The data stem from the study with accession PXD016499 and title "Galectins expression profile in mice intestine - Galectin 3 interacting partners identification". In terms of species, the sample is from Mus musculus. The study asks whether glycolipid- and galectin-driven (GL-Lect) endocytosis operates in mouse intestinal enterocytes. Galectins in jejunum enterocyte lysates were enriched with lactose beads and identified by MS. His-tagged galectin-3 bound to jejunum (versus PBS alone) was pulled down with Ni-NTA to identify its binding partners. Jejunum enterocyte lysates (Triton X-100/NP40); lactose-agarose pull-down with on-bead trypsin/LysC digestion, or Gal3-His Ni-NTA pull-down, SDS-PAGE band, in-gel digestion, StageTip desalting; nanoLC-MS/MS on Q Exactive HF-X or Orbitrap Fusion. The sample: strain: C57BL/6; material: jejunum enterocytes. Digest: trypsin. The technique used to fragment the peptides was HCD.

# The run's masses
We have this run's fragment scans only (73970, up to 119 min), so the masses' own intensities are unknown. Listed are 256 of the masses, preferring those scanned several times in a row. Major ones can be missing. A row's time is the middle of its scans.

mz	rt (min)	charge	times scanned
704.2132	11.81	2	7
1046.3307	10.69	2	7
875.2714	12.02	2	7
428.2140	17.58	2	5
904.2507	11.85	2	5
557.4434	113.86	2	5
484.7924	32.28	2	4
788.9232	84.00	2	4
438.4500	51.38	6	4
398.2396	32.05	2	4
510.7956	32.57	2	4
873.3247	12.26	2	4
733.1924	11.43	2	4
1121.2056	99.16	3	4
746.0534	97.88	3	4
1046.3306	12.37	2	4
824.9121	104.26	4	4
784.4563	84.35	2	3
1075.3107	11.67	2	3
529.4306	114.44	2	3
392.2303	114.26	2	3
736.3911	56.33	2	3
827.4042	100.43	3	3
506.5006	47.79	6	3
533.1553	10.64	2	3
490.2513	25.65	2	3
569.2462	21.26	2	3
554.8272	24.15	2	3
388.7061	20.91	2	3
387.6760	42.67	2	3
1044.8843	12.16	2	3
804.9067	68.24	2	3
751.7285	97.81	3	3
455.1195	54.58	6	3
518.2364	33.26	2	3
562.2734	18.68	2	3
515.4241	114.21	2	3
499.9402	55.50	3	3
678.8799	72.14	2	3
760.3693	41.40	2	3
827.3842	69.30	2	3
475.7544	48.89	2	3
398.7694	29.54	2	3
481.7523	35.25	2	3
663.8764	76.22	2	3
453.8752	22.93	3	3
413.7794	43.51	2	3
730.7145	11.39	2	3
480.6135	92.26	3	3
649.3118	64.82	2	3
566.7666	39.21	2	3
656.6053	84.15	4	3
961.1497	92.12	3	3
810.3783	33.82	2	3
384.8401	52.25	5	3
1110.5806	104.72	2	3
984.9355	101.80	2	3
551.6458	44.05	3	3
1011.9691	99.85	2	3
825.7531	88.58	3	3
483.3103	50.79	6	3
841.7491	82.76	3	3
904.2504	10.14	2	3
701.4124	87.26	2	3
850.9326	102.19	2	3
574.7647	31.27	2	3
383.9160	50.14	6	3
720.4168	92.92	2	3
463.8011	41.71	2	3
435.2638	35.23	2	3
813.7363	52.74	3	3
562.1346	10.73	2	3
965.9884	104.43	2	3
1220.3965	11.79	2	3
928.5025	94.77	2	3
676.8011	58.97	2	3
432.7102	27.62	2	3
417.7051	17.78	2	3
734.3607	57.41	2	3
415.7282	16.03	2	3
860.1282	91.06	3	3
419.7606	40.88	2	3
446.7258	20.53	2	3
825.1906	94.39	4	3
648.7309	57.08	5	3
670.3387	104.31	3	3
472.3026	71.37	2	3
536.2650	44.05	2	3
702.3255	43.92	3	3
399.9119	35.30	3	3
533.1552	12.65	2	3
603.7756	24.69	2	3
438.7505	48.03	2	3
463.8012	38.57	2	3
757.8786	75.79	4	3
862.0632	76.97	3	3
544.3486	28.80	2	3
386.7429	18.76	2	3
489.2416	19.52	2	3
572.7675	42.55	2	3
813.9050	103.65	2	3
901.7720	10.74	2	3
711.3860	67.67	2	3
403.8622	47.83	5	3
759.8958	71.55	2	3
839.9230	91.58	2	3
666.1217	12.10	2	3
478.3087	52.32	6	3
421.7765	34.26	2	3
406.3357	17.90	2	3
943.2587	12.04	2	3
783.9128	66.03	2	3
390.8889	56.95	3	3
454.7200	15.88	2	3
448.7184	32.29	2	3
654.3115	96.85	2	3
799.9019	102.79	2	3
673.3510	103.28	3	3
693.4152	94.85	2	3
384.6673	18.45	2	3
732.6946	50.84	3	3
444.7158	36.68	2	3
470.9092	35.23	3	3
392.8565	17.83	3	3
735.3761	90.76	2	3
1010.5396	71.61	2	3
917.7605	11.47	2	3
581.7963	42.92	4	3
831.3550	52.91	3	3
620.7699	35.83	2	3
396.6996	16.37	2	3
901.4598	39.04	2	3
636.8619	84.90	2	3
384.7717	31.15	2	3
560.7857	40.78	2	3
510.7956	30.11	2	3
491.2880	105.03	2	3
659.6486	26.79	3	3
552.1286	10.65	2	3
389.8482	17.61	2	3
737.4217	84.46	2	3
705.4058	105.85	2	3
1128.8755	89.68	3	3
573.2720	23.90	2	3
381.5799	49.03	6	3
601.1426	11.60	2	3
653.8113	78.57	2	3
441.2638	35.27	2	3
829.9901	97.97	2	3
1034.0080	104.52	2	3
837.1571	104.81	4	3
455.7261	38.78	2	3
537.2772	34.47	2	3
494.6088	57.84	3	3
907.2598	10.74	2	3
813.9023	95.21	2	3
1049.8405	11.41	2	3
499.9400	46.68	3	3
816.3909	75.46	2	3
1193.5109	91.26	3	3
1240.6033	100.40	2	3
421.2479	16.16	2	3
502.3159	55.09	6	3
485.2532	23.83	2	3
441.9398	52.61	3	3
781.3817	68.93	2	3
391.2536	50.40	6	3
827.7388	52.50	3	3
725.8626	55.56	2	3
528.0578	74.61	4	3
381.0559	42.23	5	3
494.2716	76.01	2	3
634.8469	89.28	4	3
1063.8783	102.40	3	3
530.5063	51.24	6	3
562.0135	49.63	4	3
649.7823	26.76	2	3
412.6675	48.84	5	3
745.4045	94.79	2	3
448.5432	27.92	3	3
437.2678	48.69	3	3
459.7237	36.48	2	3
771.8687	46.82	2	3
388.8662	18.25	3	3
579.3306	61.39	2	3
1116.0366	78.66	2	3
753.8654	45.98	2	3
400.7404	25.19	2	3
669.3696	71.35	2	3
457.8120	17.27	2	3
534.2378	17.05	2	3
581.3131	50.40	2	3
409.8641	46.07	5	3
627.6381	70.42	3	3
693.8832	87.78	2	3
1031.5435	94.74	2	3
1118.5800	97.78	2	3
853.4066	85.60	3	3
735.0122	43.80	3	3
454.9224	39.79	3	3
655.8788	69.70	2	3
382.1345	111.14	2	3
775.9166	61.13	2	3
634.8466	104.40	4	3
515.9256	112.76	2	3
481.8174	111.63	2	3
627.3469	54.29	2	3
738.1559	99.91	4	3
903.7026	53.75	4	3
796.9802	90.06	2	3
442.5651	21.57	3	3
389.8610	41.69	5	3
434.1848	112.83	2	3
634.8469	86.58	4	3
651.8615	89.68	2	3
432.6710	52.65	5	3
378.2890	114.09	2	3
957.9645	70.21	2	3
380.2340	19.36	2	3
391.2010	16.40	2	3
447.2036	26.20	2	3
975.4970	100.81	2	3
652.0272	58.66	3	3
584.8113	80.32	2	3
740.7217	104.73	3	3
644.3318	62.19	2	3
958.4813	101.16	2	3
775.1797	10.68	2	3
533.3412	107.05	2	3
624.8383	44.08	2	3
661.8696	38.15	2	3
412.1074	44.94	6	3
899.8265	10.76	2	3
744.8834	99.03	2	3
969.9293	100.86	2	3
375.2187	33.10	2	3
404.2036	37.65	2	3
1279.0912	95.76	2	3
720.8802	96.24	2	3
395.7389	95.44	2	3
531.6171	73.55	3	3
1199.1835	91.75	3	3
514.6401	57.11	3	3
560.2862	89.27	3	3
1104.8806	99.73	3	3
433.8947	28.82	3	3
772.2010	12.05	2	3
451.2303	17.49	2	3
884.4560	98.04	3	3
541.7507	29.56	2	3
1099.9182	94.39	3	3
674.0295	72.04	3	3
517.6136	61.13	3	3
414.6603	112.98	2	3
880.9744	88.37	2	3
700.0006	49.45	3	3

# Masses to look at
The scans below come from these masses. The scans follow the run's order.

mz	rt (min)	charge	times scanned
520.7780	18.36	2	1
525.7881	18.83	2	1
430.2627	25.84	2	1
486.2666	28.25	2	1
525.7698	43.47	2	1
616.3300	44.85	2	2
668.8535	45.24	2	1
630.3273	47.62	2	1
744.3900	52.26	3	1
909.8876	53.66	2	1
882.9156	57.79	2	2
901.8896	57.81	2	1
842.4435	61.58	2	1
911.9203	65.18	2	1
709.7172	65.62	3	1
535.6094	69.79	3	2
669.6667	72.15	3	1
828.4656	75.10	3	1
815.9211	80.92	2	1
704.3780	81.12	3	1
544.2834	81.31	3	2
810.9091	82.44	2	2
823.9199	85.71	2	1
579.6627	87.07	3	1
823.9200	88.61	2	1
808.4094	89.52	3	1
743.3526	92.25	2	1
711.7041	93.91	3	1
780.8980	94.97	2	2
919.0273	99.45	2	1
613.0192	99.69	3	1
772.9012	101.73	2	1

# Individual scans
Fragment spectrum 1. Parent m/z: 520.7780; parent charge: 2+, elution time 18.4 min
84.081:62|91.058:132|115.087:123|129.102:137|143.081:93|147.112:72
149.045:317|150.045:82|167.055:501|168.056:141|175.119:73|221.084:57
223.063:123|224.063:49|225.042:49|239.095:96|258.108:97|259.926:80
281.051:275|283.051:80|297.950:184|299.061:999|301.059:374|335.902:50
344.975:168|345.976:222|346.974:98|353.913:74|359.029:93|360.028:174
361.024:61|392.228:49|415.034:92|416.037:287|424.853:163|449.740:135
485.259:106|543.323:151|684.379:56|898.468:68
Labelled peaks: 147.112 is y1 | 684.379 is y5 | 392.228 is y6++ | 898.468 is y7 | 449.740 is y7++ | 485.259 is y8++ | 143.081 is b2 | 258.108 is b3 | 129.102 is y1-H2O | 115.087 is a2 | 84.081 is imm(K-NH3)
Possible peptides:
1) AADVH(+15.99)EVRK, probability 35%
2) something unlisted, probability 65%

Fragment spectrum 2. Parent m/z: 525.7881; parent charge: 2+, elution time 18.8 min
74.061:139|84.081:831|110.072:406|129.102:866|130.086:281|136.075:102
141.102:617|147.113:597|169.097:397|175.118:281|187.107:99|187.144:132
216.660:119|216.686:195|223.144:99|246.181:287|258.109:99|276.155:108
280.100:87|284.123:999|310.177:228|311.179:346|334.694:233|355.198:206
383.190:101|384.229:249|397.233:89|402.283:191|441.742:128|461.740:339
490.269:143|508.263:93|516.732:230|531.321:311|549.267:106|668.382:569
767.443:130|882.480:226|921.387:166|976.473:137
Labelled peaks: 147.113 is y1 | 402.283 is y3 | 531.321 is y4 | 668.382 is y5 | 334.694 is y5++ | 767.443 is y6 | 384.229 is y6++ | 882.480 is y7 | 441.742 is y7++ | 169.097 is b2 | 284.123 is b3 | 383.190 is b4 | 129.102 is y1-H2O | 130.086 is y1-NH3 | 141.102 is a2 | 355.198 is a4 | 84.081 is imm(K-NH3) | 110.072 is imm(H)
Possible peptides:
1) (+26.02)-AADVHEVRK, probability 60%
2) something unlisted, probability 40%

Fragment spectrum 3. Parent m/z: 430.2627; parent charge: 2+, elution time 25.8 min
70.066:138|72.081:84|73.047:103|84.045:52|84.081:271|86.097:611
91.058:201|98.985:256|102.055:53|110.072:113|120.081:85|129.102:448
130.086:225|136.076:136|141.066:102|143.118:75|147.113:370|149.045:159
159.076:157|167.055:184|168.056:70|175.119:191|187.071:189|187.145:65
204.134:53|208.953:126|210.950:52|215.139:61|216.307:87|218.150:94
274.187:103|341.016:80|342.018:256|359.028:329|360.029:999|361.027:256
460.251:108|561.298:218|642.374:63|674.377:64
Labelled peaks: no assignments
Possible peptides: no confident match

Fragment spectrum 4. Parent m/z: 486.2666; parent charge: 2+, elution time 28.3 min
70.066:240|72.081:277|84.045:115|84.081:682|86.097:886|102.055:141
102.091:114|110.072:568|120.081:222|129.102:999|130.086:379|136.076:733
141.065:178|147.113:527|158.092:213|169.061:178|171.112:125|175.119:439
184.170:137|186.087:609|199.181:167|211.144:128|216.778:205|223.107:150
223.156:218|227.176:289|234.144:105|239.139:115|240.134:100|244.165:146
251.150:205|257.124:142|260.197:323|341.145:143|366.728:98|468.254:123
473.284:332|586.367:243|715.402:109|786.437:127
Labelled peaks: 175.119 is y1 | 473.284 is y4 | 586.367 is y5 | 186.087 is b2 | 257.124 is b3 | 169.061 is b2-NH3 | 158.092 is a2 | 72.081 is imm(V) | 84.045 is imm(E-H2O) | 86.097 is imm(L/I) | 102.055 is imm(E)
Possible peptides:
1) ANAEIAQVR, probability 99%

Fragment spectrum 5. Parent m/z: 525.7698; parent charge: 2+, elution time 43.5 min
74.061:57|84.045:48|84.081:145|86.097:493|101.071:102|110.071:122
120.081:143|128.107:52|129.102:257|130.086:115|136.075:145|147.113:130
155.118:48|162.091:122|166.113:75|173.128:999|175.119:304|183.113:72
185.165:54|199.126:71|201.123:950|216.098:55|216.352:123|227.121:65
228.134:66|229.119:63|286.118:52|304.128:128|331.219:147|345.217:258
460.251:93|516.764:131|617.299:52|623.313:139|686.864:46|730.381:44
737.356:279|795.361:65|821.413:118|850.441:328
Labelled peaks: 175.119 is y1 | 331.219 is y2 | 304.128 is b2 | 617.299 is y5-NH3 | 730.381 is y6-NH3 | 286.118 is b2-H2O | 162.091 is a1 | 516.764 is p-H2O++ | 74.061 is imm(T) | 86.097 is imm(L/I) | 120.081 is imm(F)
Possible peptides:
1) (+42.01)-FNISTDRR, probability 35%
2) something unlisted, probability 65%

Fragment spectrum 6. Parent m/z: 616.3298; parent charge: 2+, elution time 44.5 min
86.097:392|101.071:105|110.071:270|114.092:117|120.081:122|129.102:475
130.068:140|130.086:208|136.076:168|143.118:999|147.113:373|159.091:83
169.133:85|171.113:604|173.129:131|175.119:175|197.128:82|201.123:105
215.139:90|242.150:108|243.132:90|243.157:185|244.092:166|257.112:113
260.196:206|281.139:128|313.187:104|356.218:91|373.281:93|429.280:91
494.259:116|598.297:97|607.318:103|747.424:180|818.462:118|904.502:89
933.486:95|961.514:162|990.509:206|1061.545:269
Labelled peaks: 147.113 is y1 | 260.196 is y2 | 373.281 is y3 | 747.424 is y7 | 818.462 is y8 | 933.486 is y9 | 990.509 is y10 | 1061.545 is y11 | 171.113 is b2 | 242.150 is b3 | 129.102 is y1-H2O | 130.086 is y1-NH3 | 143.118 is a2 | 607.318 is p-H2O++ | 244.092 is internal AGD | 86.097 is imm(L/I)
Possible peptides:
1) AVAGDASESALLK, probability 99%

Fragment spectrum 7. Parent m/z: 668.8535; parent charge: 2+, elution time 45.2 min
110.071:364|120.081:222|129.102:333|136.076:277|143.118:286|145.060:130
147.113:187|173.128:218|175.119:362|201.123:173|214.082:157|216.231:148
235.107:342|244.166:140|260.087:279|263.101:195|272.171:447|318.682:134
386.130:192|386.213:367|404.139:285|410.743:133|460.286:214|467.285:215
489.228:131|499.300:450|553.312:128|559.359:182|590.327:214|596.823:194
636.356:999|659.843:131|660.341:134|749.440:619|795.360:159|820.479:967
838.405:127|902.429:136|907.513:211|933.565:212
Labelled peaks: 175.119 is y1 | 272.171 is y2 | 386.213 is y3 | 499.300 is y4 | 636.356 is y5 | 749.440 is y6 | 820.479 is y7 | 410.743 is y7++ | 933.565 is y8 | 467.285 is y8++ | 553.312 is y10++ | 596.823 is y11++ | 145.060 is b2 | 404.139 is b5 | 838.405 is b9 | 214.082 is b3-H2O | 386.130 is b5-H2O | 659.843 is p-H2O++ | 660.341 is p-NH3++ | 260.087 is internal SGD | 110.071 is imm(H)
Possible peptides:
1) GSSGDIALHLNPR, probability 99%

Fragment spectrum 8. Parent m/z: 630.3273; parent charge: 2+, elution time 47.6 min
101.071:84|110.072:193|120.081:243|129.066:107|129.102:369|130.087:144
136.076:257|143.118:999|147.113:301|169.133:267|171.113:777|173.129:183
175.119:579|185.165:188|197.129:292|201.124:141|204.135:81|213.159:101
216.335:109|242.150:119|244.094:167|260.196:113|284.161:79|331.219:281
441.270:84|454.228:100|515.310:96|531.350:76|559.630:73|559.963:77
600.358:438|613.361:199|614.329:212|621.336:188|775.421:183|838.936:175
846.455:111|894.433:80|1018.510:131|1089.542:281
Relative to scan 6, the neutral mass is about 28.00 Da heavier. Recurring here: that scan's b2, b3, y1 and y2. Moved by the same mass: that scan's y7 to 775.421, y8 to 846.455, y10 to 1018.510, y11 to 1089.542.
Labelled peaks: 147.113 is y1 | 260.196 is y2 | 531.350 is y5 | 775.421 is y7 | 846.455 is y8 | 1018.510 is y10 | 1089.542 is y11 | 171.113 is b2 | 242.150 is b3 | 129.102 is y1-H2O | 130.087 is y1-NH3 | 143.118 is a2 | 244.094 is internal AGD
Possible peptides:
1) AVAGDAS(+27.99)ESALLK, probability 85%
2) something unlisted, probability 15%

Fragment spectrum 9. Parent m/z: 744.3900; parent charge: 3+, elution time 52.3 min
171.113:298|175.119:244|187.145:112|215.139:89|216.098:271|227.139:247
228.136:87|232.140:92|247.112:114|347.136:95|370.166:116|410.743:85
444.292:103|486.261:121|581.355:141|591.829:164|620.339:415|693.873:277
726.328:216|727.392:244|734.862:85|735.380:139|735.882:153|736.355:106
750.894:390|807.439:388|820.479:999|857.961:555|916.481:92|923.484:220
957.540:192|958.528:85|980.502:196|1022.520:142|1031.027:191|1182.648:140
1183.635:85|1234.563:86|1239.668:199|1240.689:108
Labelled peaks: 175.119 is y1 | 444.292 is y4 | 581.355 is y5 | 820.479 is y8 | 410.743 is y8++ | 957.540 is y9 | 1182.648 is y11 | 591.829 is y11++ | 1239.668 is y12 | 620.339 is y12++ | 693.873 is y13++ | 750.894 is y14++ | 807.439 is y15++ | 857.961 is y16++ | 923.484 is y17++ | 980.502 is y18++ | 1031.027 is y19++ | 171.113 is b2 | 1022.520 is y19-NH3++ | 187.145 is internal TL-CO | 215.139 is internal TL | 216.098 is internal TN | 228.136 is internal LN | 347.136 is internal TNM
Possible peptides:
1) AVTNMTLNFGPQHPAAHGVLR, probability 99%

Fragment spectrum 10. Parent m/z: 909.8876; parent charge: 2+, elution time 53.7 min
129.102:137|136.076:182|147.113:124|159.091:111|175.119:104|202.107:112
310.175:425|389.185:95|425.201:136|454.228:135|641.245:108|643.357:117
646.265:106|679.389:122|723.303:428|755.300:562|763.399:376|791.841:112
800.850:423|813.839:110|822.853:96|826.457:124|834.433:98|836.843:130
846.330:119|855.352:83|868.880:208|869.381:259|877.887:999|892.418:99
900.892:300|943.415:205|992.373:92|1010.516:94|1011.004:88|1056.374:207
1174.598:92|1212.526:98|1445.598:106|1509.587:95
Labelled peaks: 147.113 is y1 | 310.175 is y2 | 425.201 is y3 | 763.399 is y7 | 834.433 is y8 | 1212.526 is y12 | 800.850 is y15++ | 1056.374 is b10 | 1509.587 is b15 | 129.102 is y1-H2O | 791.841 is y15-H2O++ | 646.265 is b6-H2O | 992.373 is b10-CH4SO | 1445.598 is b15-CH4SO | 877.887 is p-CH4SO++ | 454.228 is internal PGALD | 136.076 is imm(Y)
Possible peptides:
1) M(+15.99)APYQGPDAAPGALDYK plus a calcium ion in place of two protons (+37.947 Da), site not determined, probability 40%
2) something unlisted, probability 60%

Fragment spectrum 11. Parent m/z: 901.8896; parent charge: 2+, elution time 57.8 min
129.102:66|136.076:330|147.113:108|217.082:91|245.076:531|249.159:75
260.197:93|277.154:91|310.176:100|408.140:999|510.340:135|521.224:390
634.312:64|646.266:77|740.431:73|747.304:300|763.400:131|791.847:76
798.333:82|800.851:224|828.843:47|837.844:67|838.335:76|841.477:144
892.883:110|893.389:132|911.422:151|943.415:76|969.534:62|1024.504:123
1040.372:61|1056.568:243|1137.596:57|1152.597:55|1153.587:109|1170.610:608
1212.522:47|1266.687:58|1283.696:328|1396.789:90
Labelled peaks: 147.113 is y1 | 310.176 is y2 | 763.400 is y7 | 1212.522 is y12 | 800.851 is y15++ | 1040.372 is b10 | 129.102 is y1-H2O | 791.847 is y15-H2O++ | 892.883 is p-H2O++ | 136.076 is imm(Y) | 893.389 is p-H2O++ 13C
Possible peptides:
1) MAPYQGPDAAPGALDYK with a calcium ion in place of two protons (+37.947 Da); the site is not settled, probability 40%
2) something unlisted, probability 60%

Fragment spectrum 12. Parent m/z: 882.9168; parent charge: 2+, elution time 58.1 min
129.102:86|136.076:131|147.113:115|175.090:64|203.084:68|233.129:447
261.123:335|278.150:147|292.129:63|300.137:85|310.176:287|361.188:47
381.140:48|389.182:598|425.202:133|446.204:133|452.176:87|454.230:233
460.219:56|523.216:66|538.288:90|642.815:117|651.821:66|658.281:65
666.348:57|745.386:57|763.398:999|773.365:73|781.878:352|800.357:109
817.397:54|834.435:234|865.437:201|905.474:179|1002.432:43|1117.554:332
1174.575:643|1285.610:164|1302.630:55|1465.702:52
Labelled peaks: 147.113 is y1 | 310.176 is y2 | 425.202 is y3 | 538.288 is y4 | 666.348 is y6 | 763.398 is y7 | 834.435 is y8 | 905.474 is y9 | 1117.554 is y11 | 1174.575 is y12 | 1302.630 is y13 | 651.821 is y13++ | 1465.702 is y14 | 781.878 is y15++ | 817.397 is y16++ | 203.084 is b2 | 300.137 is b3 | 1002.432 is b10 | 129.102 is y1-H2O | 745.386 is y7-H2O | 1285.610 is y13-NH3 | 642.815 is y13-H2O++ | 773.365 is y15-NH3++ | 175.090 is a2 | 233.129 is internal PY-CO | 261.123 is internal PY | 292.129 is internal YQ | 389.182 is internal PYQ | 446.204 is internal PYQG | 454.230 is internal PGALD | 460.219 is internal APYQ | 658.281 is internal PYQGPD | 136.076 is imm(Y)
Possible peptides:
1) MAPYQGPDAAPGALDYK, probability 99%

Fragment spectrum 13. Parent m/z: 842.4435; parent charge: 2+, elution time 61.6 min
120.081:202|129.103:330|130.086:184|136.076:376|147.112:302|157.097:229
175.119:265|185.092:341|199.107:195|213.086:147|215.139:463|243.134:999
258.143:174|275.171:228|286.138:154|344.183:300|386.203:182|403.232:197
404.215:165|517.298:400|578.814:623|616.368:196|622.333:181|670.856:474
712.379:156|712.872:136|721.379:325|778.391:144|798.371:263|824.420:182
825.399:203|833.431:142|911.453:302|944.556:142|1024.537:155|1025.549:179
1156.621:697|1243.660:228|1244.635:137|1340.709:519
Labelled peaks: 147.112 is y1 | 275.171 is y2 | 404.215 is y3 | 517.298 is y4 | 616.368 is y5 | 1156.621 is y10 | 578.814 is y10++ | 1243.660 is y11 | 622.333 is y11++ | 1340.709 is y12 | 670.856 is y12++ | 721.379 is y13++ | 243.134 is b2 | 344.183 is b3 | 129.103 is y1-H2O | 130.086 is y1-NH3 | 258.143 is y2-NH3 | 386.203 is y3-H2O | 712.379 is y13-H2O++ | 712.872 is y13-NH3++ | 215.139 is a2 | 833.431 is p-H2O++ | 157.097 is internal PS-CO | 185.092 is internal PS | 199.107 is internal TP | 213.086 is internal PD | 286.138 is internal TPS
Possible peptides:
1) LETPSPDTNLVLEQK, probability 99%

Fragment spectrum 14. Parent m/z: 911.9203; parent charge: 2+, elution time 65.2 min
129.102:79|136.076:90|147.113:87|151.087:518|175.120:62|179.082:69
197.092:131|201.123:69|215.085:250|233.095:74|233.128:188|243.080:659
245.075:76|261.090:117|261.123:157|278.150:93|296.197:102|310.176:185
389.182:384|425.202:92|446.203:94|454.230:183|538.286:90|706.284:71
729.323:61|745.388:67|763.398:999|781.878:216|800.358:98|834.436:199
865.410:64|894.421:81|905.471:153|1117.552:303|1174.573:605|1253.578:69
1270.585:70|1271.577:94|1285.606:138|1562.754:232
Against scan 12, this peptide measures about 58.01 Da heavier. Recurring here: scan 12's y3, y4, y7, y8, y9, y11, y12 and y15++. Moved by the same mass: that scan's b2 to 261.090.
Labelled peaks: 147.113 is y1 | 310.176 is y2 | 425.202 is y3 | 538.286 is y4 | 763.398 is y7 | 834.436 is y8 | 905.471 is y9 | 1117.552 is y11 | 1174.573 is y12 | 1562.754 is y15 | 781.878 is y15++ | 261.090 is b2 | 706.284 is b6 | 129.102 is y1-H2O | 745.388 is y7-H2O | 1285.606 is y13-NH3 | 197.092 is b2-CH4SO | 243.080 is b2-H2O | 233.095 is a2 | 233.128 is internal PY-CO | 261.123 is internal PY | 389.182 is internal PYQ | 446.203 is internal PYQG | 454.230 is internal PGALD | 136.076 is imm(Y)
Possible peptides:
1) (+42.01)-M(+15.99)APYQGPDAAPGALDYK, probability 80%
2) something unlisted, probability 20%

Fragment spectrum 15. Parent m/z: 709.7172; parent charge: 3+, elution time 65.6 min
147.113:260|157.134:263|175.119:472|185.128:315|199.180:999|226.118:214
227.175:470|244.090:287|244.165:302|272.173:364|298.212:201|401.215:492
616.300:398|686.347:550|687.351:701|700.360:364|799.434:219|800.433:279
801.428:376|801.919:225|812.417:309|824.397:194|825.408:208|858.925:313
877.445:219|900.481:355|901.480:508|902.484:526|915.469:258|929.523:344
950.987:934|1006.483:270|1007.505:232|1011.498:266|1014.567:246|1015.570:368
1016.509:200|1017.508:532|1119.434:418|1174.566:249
Labelled peaks: 147.113 is y1 | 858.925 is y15++ | 915.469 is y16++ | 950.987 is y17++ | 227.175 is b2 | 298.212 is b3 | 199.180 is a2
Possible peptides:
1) IIALDGDTKNSTFSELFKK, probability 90%

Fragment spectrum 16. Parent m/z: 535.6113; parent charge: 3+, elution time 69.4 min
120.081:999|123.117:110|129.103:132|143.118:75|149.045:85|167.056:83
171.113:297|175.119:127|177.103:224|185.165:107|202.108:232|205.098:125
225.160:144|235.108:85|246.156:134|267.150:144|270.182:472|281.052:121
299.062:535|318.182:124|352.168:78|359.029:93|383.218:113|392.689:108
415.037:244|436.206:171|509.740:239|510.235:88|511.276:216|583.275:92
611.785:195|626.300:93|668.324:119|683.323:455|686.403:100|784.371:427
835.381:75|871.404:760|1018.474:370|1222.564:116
Labelled peaks: 175.119 is y1 | 246.156 is y2 | 383.218 is y3 | 511.276 is y4 | 626.300 is y5 | 683.323 is y6 | 784.371 is y7 | 392.689 is y7++ | 871.404 is y8 | 436.206 is y8++ | 1018.474 is y9 | 509.740 is y9++ | 583.275 is y10++ | 1222.564 is y11 | 611.785 is y11++ | 668.324 is y12++ | 171.113 is b2 | 270.182 is b3 | 143.118 is a2 | 177.103 is internal GF-CO | 205.098 is internal GF | 235.108 is internal FS | 318.182 is internal LGF | 352.168 is internal GFF | 120.081 is imm(F)
Possible peptides:
1) LGVLGFFSTGDQHAR, probability 99%

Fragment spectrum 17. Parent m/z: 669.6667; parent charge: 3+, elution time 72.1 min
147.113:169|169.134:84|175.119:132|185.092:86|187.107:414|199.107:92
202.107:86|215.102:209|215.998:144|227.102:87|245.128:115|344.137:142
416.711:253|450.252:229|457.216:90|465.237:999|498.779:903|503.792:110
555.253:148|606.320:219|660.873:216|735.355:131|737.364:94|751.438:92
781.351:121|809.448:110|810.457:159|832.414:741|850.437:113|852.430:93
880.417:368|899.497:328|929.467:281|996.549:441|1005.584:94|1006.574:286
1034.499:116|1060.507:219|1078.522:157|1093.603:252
Labelled peaks: 175.119 is y1 | 606.320 is y6 | 735.355 is y7 | 832.414 is y8 | 416.711 is y8++ | 929.467 is y9 | 465.237 is y9++ | 555.253 is b4 | 781.351 is b6 | 880.417 is b7 | 1078.522 is b9 | 1060.507 is b9-H2O | 187.107 is internal SV | 199.107 is internal PT | 227.102 is internal PE
Possible peptides:
1) (+42.01)-LFDHPEVPTPPESASVSR, probability 30%
2) something unlisted, probability 70%

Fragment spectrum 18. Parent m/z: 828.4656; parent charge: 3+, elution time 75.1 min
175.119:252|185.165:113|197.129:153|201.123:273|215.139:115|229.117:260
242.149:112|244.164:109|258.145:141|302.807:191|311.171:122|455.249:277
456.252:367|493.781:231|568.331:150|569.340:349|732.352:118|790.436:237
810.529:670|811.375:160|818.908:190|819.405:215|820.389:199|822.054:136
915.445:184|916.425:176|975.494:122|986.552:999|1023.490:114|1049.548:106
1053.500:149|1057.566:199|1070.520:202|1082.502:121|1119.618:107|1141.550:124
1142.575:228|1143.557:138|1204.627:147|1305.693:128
Labelled peaks: 790.436 is y7 | 986.552 is y9 | 493.781 is y9++ | 229.117 is b2 | 1119.618 is b22++ | 201.123 is a2 | 258.145 is internal TGV | 311.171 is internal PVN
Possible peptides:
1) VETGVLKPGM(+15.99)VVTVAPVNVTTEVK, probability 60%
2) something unlisted, probability 40%

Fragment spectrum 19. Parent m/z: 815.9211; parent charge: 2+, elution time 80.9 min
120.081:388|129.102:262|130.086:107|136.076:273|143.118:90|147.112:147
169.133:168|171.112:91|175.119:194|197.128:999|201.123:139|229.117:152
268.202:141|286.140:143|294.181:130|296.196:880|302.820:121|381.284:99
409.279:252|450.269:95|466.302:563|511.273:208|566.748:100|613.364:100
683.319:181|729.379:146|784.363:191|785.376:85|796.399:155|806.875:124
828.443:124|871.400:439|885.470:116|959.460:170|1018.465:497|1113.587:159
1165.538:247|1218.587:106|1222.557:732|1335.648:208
Relative to scan 16, this peptide measures about 26.02 Da heavier. Recurring here: that scan's y1, y4, y6, y7, y8, y9 and y11. Moved by the same mass: that scan's b2 to 197.128, b3 to 296.196.
Labelled peaks: 175.119 is y1 | 511.273 is y4 | 683.319 is y6 | 784.363 is y7 | 871.400 is y8 | 1018.465 is y9 | 1165.538 is y10 | 1222.557 is y11 | 1335.648 is y12 | 197.128 is b2 | 296.196 is b3 | 409.279 is b4 | 466.302 is b5 | 613.364 is b6 | 169.133 is a2 | 268.202 is a3 | 381.284 is a4 | 143.118 is internal LG-CO | 171.112 is internal LG | 120.081 is imm(F)
Possible peptides:
1) (+26.02)-LGVLGFFSTGDQHAR, probability 90%

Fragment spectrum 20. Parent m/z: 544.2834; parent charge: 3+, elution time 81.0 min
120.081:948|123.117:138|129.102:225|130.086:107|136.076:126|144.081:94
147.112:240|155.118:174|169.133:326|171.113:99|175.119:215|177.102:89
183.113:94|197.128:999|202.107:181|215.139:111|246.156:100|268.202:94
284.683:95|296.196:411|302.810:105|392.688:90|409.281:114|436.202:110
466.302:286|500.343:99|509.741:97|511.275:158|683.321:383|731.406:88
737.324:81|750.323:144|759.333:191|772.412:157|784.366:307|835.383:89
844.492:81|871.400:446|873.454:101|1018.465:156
Same neutral mass as scan 19, at another charge and at about the same time. Recurring here: that scan's b4, b5, y1, y4, y6, y7, y8 and y9.
Labelled peaks: 175.119 is y1 | 246.156 is y2 | 511.275 is y4 | 683.321 is y6 | 784.366 is y7 | 392.688 is y7++ | 871.400 is y8 | 436.202 is y8++ | 1018.465 is y9 | 509.741 is y9++ | 197.128 is b2 | 296.196 is b3 | 409.281 is b4 | 466.302 is b5 | 169.133 is a2 | 268.202 is a3 | 171.113 is internal LG | 120.081 is imm(F)
Possible peptides:
1) (+26.02)-LGVLGFFSTGDQHAR, probability 90%

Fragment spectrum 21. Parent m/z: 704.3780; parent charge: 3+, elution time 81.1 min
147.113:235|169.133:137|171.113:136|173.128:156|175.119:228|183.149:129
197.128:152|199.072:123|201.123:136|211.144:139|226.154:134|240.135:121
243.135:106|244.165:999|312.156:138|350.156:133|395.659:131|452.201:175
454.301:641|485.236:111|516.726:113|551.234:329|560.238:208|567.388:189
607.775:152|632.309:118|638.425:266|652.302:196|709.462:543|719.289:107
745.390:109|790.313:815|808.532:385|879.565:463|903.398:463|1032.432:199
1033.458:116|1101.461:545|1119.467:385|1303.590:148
Labelled peaks: 147.113 is y1 | 244.165 is y2 | 454.301 is y4 | 567.388 is y5 | 638.425 is y6 | 709.462 is y7 | 808.532 is y8 | 879.565 is y9 | 719.289 is b6 | 790.313 is b7 | 395.659 is b7++ | 903.398 is b8 | 452.201 is b8++ | 1032.432 is b9 | 516.726 is b9++ | 1119.467 is b10 | 560.238 is b10++ | 1303.590 is b12 | 652.302 is b12++ | 226.154 is y2-H2O | 1101.461 is b10-H2O | 551.234 is b10-H2O++ | 607.775 is b11-H2O++ | 171.113 is internal AV | 173.128 is internal SI-CO | 183.149 is internal IP-CO | 201.123 is internal SI | 211.144 is internal IP | 243.135 is internal IE
Possible peptides:
1) RGTDEC(+57.02)AIESIAVAAIPIPK, probability 99%

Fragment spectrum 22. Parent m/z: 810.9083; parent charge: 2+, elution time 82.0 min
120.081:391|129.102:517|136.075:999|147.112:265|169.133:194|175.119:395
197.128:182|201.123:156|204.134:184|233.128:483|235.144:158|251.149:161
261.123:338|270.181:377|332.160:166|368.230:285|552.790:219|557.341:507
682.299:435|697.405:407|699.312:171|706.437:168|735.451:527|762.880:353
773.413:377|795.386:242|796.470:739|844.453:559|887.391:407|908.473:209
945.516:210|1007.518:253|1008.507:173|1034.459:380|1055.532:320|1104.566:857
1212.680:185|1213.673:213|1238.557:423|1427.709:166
Labelled peaks: 175.119 is y1 | 699.312 is y6 | 887.391 is y8 | 1034.459 is y9 | 1238.557 is y11 | 270.181 is b3 | 682.299 is y6-NH3 | 120.081 is imm(F)
Possible peptides:
1) LGVLGFFSTGDQH(+15.99)AR, probability 35%
2) something unlisted, probability 65%

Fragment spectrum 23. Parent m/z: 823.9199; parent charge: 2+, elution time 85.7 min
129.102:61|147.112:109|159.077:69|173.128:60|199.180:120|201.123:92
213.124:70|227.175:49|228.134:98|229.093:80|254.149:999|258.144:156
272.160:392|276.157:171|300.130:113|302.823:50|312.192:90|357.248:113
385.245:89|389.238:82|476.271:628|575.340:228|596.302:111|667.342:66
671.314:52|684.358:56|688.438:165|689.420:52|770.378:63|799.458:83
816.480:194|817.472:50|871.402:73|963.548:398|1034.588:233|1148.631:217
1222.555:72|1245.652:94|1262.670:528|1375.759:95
Labelled peaks: 871.402 is y8 | 1222.555 is y11 | 213.124 is b2 | 312.192 is b3
Possible peptides:
1) (+42.01)-LGVLGFFSTGDQHAR, probability 25%
2) something unlisted, probability 75%

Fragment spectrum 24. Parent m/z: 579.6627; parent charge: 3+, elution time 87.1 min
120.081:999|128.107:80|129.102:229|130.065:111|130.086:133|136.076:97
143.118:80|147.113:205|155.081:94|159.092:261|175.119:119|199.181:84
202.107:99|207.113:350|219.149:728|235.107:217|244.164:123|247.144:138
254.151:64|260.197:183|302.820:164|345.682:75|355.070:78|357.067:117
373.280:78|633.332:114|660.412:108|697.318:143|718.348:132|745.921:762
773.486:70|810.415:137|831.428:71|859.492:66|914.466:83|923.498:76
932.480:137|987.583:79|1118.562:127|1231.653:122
Labelled peaks: 147.113 is y1 | 260.197 is y2 | 373.280 is y3 | 660.412 is y5 | 773.486 is y6 | 745.921 is y12++ | 247.144 is b2 | 129.102 is y1-H2O | 130.086 is y1-NH3 | 219.149 is a2 | 718.348 is internal PYRDSV | 120.081 is imm(F) | 136.076 is imm(Y) | 159.092 is imm(W)
Possible peptides:
1) FVPYRDSVLTWLLK, probability 90%

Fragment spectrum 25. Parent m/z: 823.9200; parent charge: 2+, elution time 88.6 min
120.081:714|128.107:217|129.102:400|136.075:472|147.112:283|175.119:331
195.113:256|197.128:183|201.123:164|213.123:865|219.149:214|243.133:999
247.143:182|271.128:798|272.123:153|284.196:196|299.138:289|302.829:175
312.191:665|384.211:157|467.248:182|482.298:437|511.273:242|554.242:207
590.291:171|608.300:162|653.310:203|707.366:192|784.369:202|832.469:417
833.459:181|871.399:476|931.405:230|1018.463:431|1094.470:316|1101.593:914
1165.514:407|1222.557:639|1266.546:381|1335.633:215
Relative to scan 16, this peptide measures about 42.01 Da heavier. The peaks in common include that scan's y1, y4, y7, y8, y9 and y11. Moved by the same mass: that scan's b2 to 213.123, b3 to 312.191.
Labelled peaks: 175.119 is y1 | 511.273 is y4 | 784.369 is y7 | 871.399 is y8 | 1018.463 is y9 | 1222.557 is y11 | 1335.633 is y12 | 213.123 is b2 | 312.191 is b3 | 482.298 is b5 | 195.113 is b2-H2O | 128.107 is a1 | 284.196 is a3 | 120.081 is imm(F)
Possible peptides:
1) (+42.01)-LGVLGFFSTGDQHAR, probability 85%
2) something unlisted, probability 15%

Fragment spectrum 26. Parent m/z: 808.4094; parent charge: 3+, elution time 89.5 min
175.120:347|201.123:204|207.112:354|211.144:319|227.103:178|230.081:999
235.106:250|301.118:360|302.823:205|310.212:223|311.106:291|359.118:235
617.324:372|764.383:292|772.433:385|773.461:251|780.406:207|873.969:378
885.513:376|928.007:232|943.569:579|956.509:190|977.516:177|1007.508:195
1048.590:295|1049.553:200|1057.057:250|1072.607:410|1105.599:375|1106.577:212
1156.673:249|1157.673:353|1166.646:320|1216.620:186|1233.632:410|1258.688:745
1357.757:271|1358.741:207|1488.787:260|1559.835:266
Labelled peaks: 175.120 is y1 | 773.461 is y7 | 943.569 is y9 | 1072.607 is y10 | 1258.688 is y11 | 1357.757 is y12 | 1488.787 is y13 | 1559.835 is y14 | 928.007 is y17++ | 1057.057 is y20++ | 311.106 is b2
Possible peptides:
1) YM(+15.99)NSGPVVAMVWEGLNVVKTGR, probability 99%

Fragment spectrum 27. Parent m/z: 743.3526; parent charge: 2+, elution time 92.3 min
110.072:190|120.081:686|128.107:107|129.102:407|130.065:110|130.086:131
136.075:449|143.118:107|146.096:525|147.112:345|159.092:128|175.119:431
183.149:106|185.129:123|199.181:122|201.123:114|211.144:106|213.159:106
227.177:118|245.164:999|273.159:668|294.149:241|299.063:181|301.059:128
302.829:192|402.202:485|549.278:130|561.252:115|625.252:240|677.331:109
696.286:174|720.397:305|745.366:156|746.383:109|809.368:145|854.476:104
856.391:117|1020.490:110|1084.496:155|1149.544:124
Labelled peaks: 147.112 is y1 | 294.149 is y2 | 625.252 is y5 | 696.286 is y6 | 809.368 is y7 | 1084.496 is y9 | 273.159 is b2 | 402.202 is b3 | 549.278 is b4 | 677.331 is b5 | 129.102 is y1-H2O | 130.086 is y1-NH3 | 561.252 is y5-CH4SO | 1149.544 is y10-CH4SO | 245.164 is a2 | 185.129 is internal LA | 120.081 is imm(F)
Possible peptides:
1) (+26.02)-VFEFQLASEDM(+15.99)K, probability 90%

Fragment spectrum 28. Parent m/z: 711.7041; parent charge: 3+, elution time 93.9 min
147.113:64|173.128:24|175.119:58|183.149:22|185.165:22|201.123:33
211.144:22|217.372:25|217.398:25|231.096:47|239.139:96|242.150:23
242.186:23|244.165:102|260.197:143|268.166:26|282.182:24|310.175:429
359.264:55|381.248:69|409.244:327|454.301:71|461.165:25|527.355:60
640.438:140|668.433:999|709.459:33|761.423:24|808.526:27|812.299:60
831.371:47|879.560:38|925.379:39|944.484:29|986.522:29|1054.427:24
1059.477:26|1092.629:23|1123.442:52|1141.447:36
Relative to scan 21, this peptide measures about 21.98 Da heavier. Shared peaks include that scan's y1, y2, y4, y7, y8 and y9. Shifted by that mass: scan 21's b7 to 812.299, b8 to 925.379, b9 to 1054.427, b10 to 1141.447.
Labelled peaks: 147.113 is y1 | 244.165 is y2 | 454.301 is y4 | 709.459 is y7 | 808.526 is y8 | 879.560 is y9 | 812.299 is b7 | 925.379 is b8 | 1054.427 is b9 | 1141.447 is b10 | 1123.442 is b10-H2O
Possible peptides:
1) RGTDEC(+57.02)AIESIAVAAIPIPK plus a sodium ion in place of a proton (+21.982 Da), site not determined, probability 90%

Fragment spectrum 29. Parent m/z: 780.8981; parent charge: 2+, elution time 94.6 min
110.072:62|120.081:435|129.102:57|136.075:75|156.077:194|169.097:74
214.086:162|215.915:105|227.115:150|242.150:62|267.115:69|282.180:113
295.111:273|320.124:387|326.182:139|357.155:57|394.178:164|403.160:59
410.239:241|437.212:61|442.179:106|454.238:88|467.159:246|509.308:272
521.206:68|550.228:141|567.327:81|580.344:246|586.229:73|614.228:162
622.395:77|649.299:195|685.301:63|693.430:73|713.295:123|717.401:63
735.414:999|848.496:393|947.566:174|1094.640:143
Labelled peaks: 156.077 is y1 | 227.115 is y2 | 326.182 is y3 | 454.238 is y4 | 567.327 is y5 | 735.414 is y7 | 848.496 is y8 | 947.566 is y9 | 1094.640 is y10 | 320.124 is b3 | 467.159 is b4 | 614.228 is b5 | 713.295 is b6 | 437.212 is y4-NH3 | 403.160 is b4-CH4SO | 550.228 is b5-CH4SO | 649.299 is b6-CH4SO | 586.229 is a5 | 685.301 is a6 | 169.097 is internal PA | 242.150 is internal LQ | 267.115 is internal FM(+15.99)-CO | 282.180 is internal IPA | 295.111 is internal FM(+15.99) | 394.178 is internal M(+15.99)FV | 410.239 is internal PALQ | 442.179 is internal FM(+15.99)F | 509.308 is internal PALQV | 580.344 is internal PALQVA | 110.072 is imm(H) | 120.081 is imm(F)
Possible peptides:
1) GDFM(+15.99)FVIPALQVAH, probability 99%

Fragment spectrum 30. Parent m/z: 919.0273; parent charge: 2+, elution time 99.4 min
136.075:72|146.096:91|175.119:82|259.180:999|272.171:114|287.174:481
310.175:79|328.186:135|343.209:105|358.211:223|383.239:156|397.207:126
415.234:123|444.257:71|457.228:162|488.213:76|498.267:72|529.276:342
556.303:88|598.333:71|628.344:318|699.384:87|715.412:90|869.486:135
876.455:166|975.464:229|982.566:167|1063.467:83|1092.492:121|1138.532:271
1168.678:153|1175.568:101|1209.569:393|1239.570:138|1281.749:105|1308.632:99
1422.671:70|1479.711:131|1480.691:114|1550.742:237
Labelled peaks: 383.239 is y3 | 598.333 is y6 | 869.486 is y9 | 982.566 is y10 | 1168.678 is y12 | 1281.749 is y13 | 328.186 is b3 | 457.228 is b4 | 556.303 is b5 | 310.175 is b3-H2O
Possible peptides:
1) VDIEVLSVLASLGASVHK, probability 90%

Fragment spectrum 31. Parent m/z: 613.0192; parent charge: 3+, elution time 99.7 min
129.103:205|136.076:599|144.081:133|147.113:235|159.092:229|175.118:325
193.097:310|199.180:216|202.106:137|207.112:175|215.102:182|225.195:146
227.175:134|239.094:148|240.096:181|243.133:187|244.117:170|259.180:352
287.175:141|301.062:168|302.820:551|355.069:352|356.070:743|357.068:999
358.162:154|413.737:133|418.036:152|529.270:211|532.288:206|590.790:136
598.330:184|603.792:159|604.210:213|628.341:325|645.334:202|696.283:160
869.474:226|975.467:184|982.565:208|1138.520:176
The same neutral mass as scan 30, at another charge and at about the same time. Shared peaks include scan 30's y6, y9 and y10.
Labelled peaks: 147.113 is y1 | 598.330 is y6 | 869.474 is y9 | 982.565 is y10 | 215.102 is b2 | 129.103 is y1-H2O
Possible peptides:
1) VDIEVLSVLASLGASVHK, probability 90%

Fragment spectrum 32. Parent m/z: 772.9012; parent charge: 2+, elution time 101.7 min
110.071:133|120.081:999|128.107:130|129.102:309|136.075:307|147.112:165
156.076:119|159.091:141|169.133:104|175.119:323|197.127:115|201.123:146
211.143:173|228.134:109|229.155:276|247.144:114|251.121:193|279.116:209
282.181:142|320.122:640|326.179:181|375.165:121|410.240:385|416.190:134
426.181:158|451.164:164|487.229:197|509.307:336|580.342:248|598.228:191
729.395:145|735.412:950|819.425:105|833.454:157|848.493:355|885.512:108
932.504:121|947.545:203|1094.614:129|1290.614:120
Compared with scan 29, the neutral mass is about 15.99 Da lighter. The peaks in common include that scan's b3, y1, y3, y7 and y8. Moved by the same mass: that scan's b4 to 451.164, b5 to 598.228.
Labelled peaks: 156.076 is y1 | 326.179 is y3 | 735.412 is y7 | 848.493 is y8 | 1094.614 is y10 | 320.122 is b3 | 451.164 is b4 | 598.228 is b5 | 282.181 is internal IPA | 410.240 is internal PALQ | 426.181 is internal FMF | 509.307 is internal PALQV | 580.342 is internal PALQVA | 110.071 is imm(H) | 120.081 is imm(F)
Possible peptides:
1) GDFMFVIPALQVAH, probability 99%

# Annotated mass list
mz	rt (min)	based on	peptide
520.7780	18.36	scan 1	AADVH(+15.99)EVRK (only a guess)
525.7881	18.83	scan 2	(+26.02)-AADVHEVRK (uncertain)
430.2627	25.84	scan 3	unknown
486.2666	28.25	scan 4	ANAEIAQVR
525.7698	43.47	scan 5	(+42.01)-FNISTDRR (only a guess)
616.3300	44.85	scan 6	AVAGDASESALLK
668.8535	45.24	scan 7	GSSGDIALHLNPR
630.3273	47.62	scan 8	AVAGDAS(+27.99)ESALLK
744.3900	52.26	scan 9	AVTNMTLNFGPQHPAAHGVLR
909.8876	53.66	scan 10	M(+15.99)APYQGPDAAPGALDYK with a calcium ion in place of two protons (+37.947 Da); the site is not settled (only a guess)
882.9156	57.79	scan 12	MAPYQGPDAAPGALDYK
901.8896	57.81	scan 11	MAPYQGPDAAPGALDYK and a calcium ion in place of two protons (+37.947 Da), position not fixed by the fragments (only a guess)
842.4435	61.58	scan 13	LETPSPDTNLVLEQK
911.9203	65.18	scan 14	(+42.01)-M(+15.99)APYQGPDAAPGALDYK (uncertain)
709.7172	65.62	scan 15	IIALDGDTKNSTFSELFKK
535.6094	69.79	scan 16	LGVLGFFSTGDQHAR
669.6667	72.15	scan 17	(+42.01)-LFDHPEVPTPPESASVSR (only a guess)
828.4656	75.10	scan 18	VETGVLKPGM(+15.99)VVTVAPVNVTTEVK (uncertain)
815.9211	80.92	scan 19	(+26.02)-LGVLGFFSTGDQHAR
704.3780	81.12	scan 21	RGTDEC(+57.02)AIESIAVAAIPIPK
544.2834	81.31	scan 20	(+26.02)-LGVLGFFSTGDQHAR
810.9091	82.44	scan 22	LGVLGFFSTGDQH(+15.99)AR (only a guess)
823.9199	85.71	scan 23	(+42.01)-LGVLGFFSTGDQHAR (only a guess)
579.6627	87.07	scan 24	FVPYRDSVLTWLLK
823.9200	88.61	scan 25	(+42.01)-LGVLGFFSTGDQHAR
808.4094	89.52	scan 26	YM(+15.99)NSGPVVAMVWEGLNVVKTGR
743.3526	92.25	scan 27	(+26.02)-VFEFQLASEDM(+15.99)K
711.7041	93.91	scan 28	RGTDEC(+57.02)AIESIAVAAIPIPK and a sodium ion in place of a proton (+21.982 Da), position not fixed by the fragments
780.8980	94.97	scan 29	GDFM(+15.99)FVIPALQVAH
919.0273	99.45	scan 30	VDIEVLSVLASLGASVHK
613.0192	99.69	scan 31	VDIEVLSVLASLGASVHK
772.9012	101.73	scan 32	GDFMFVIPALQVAH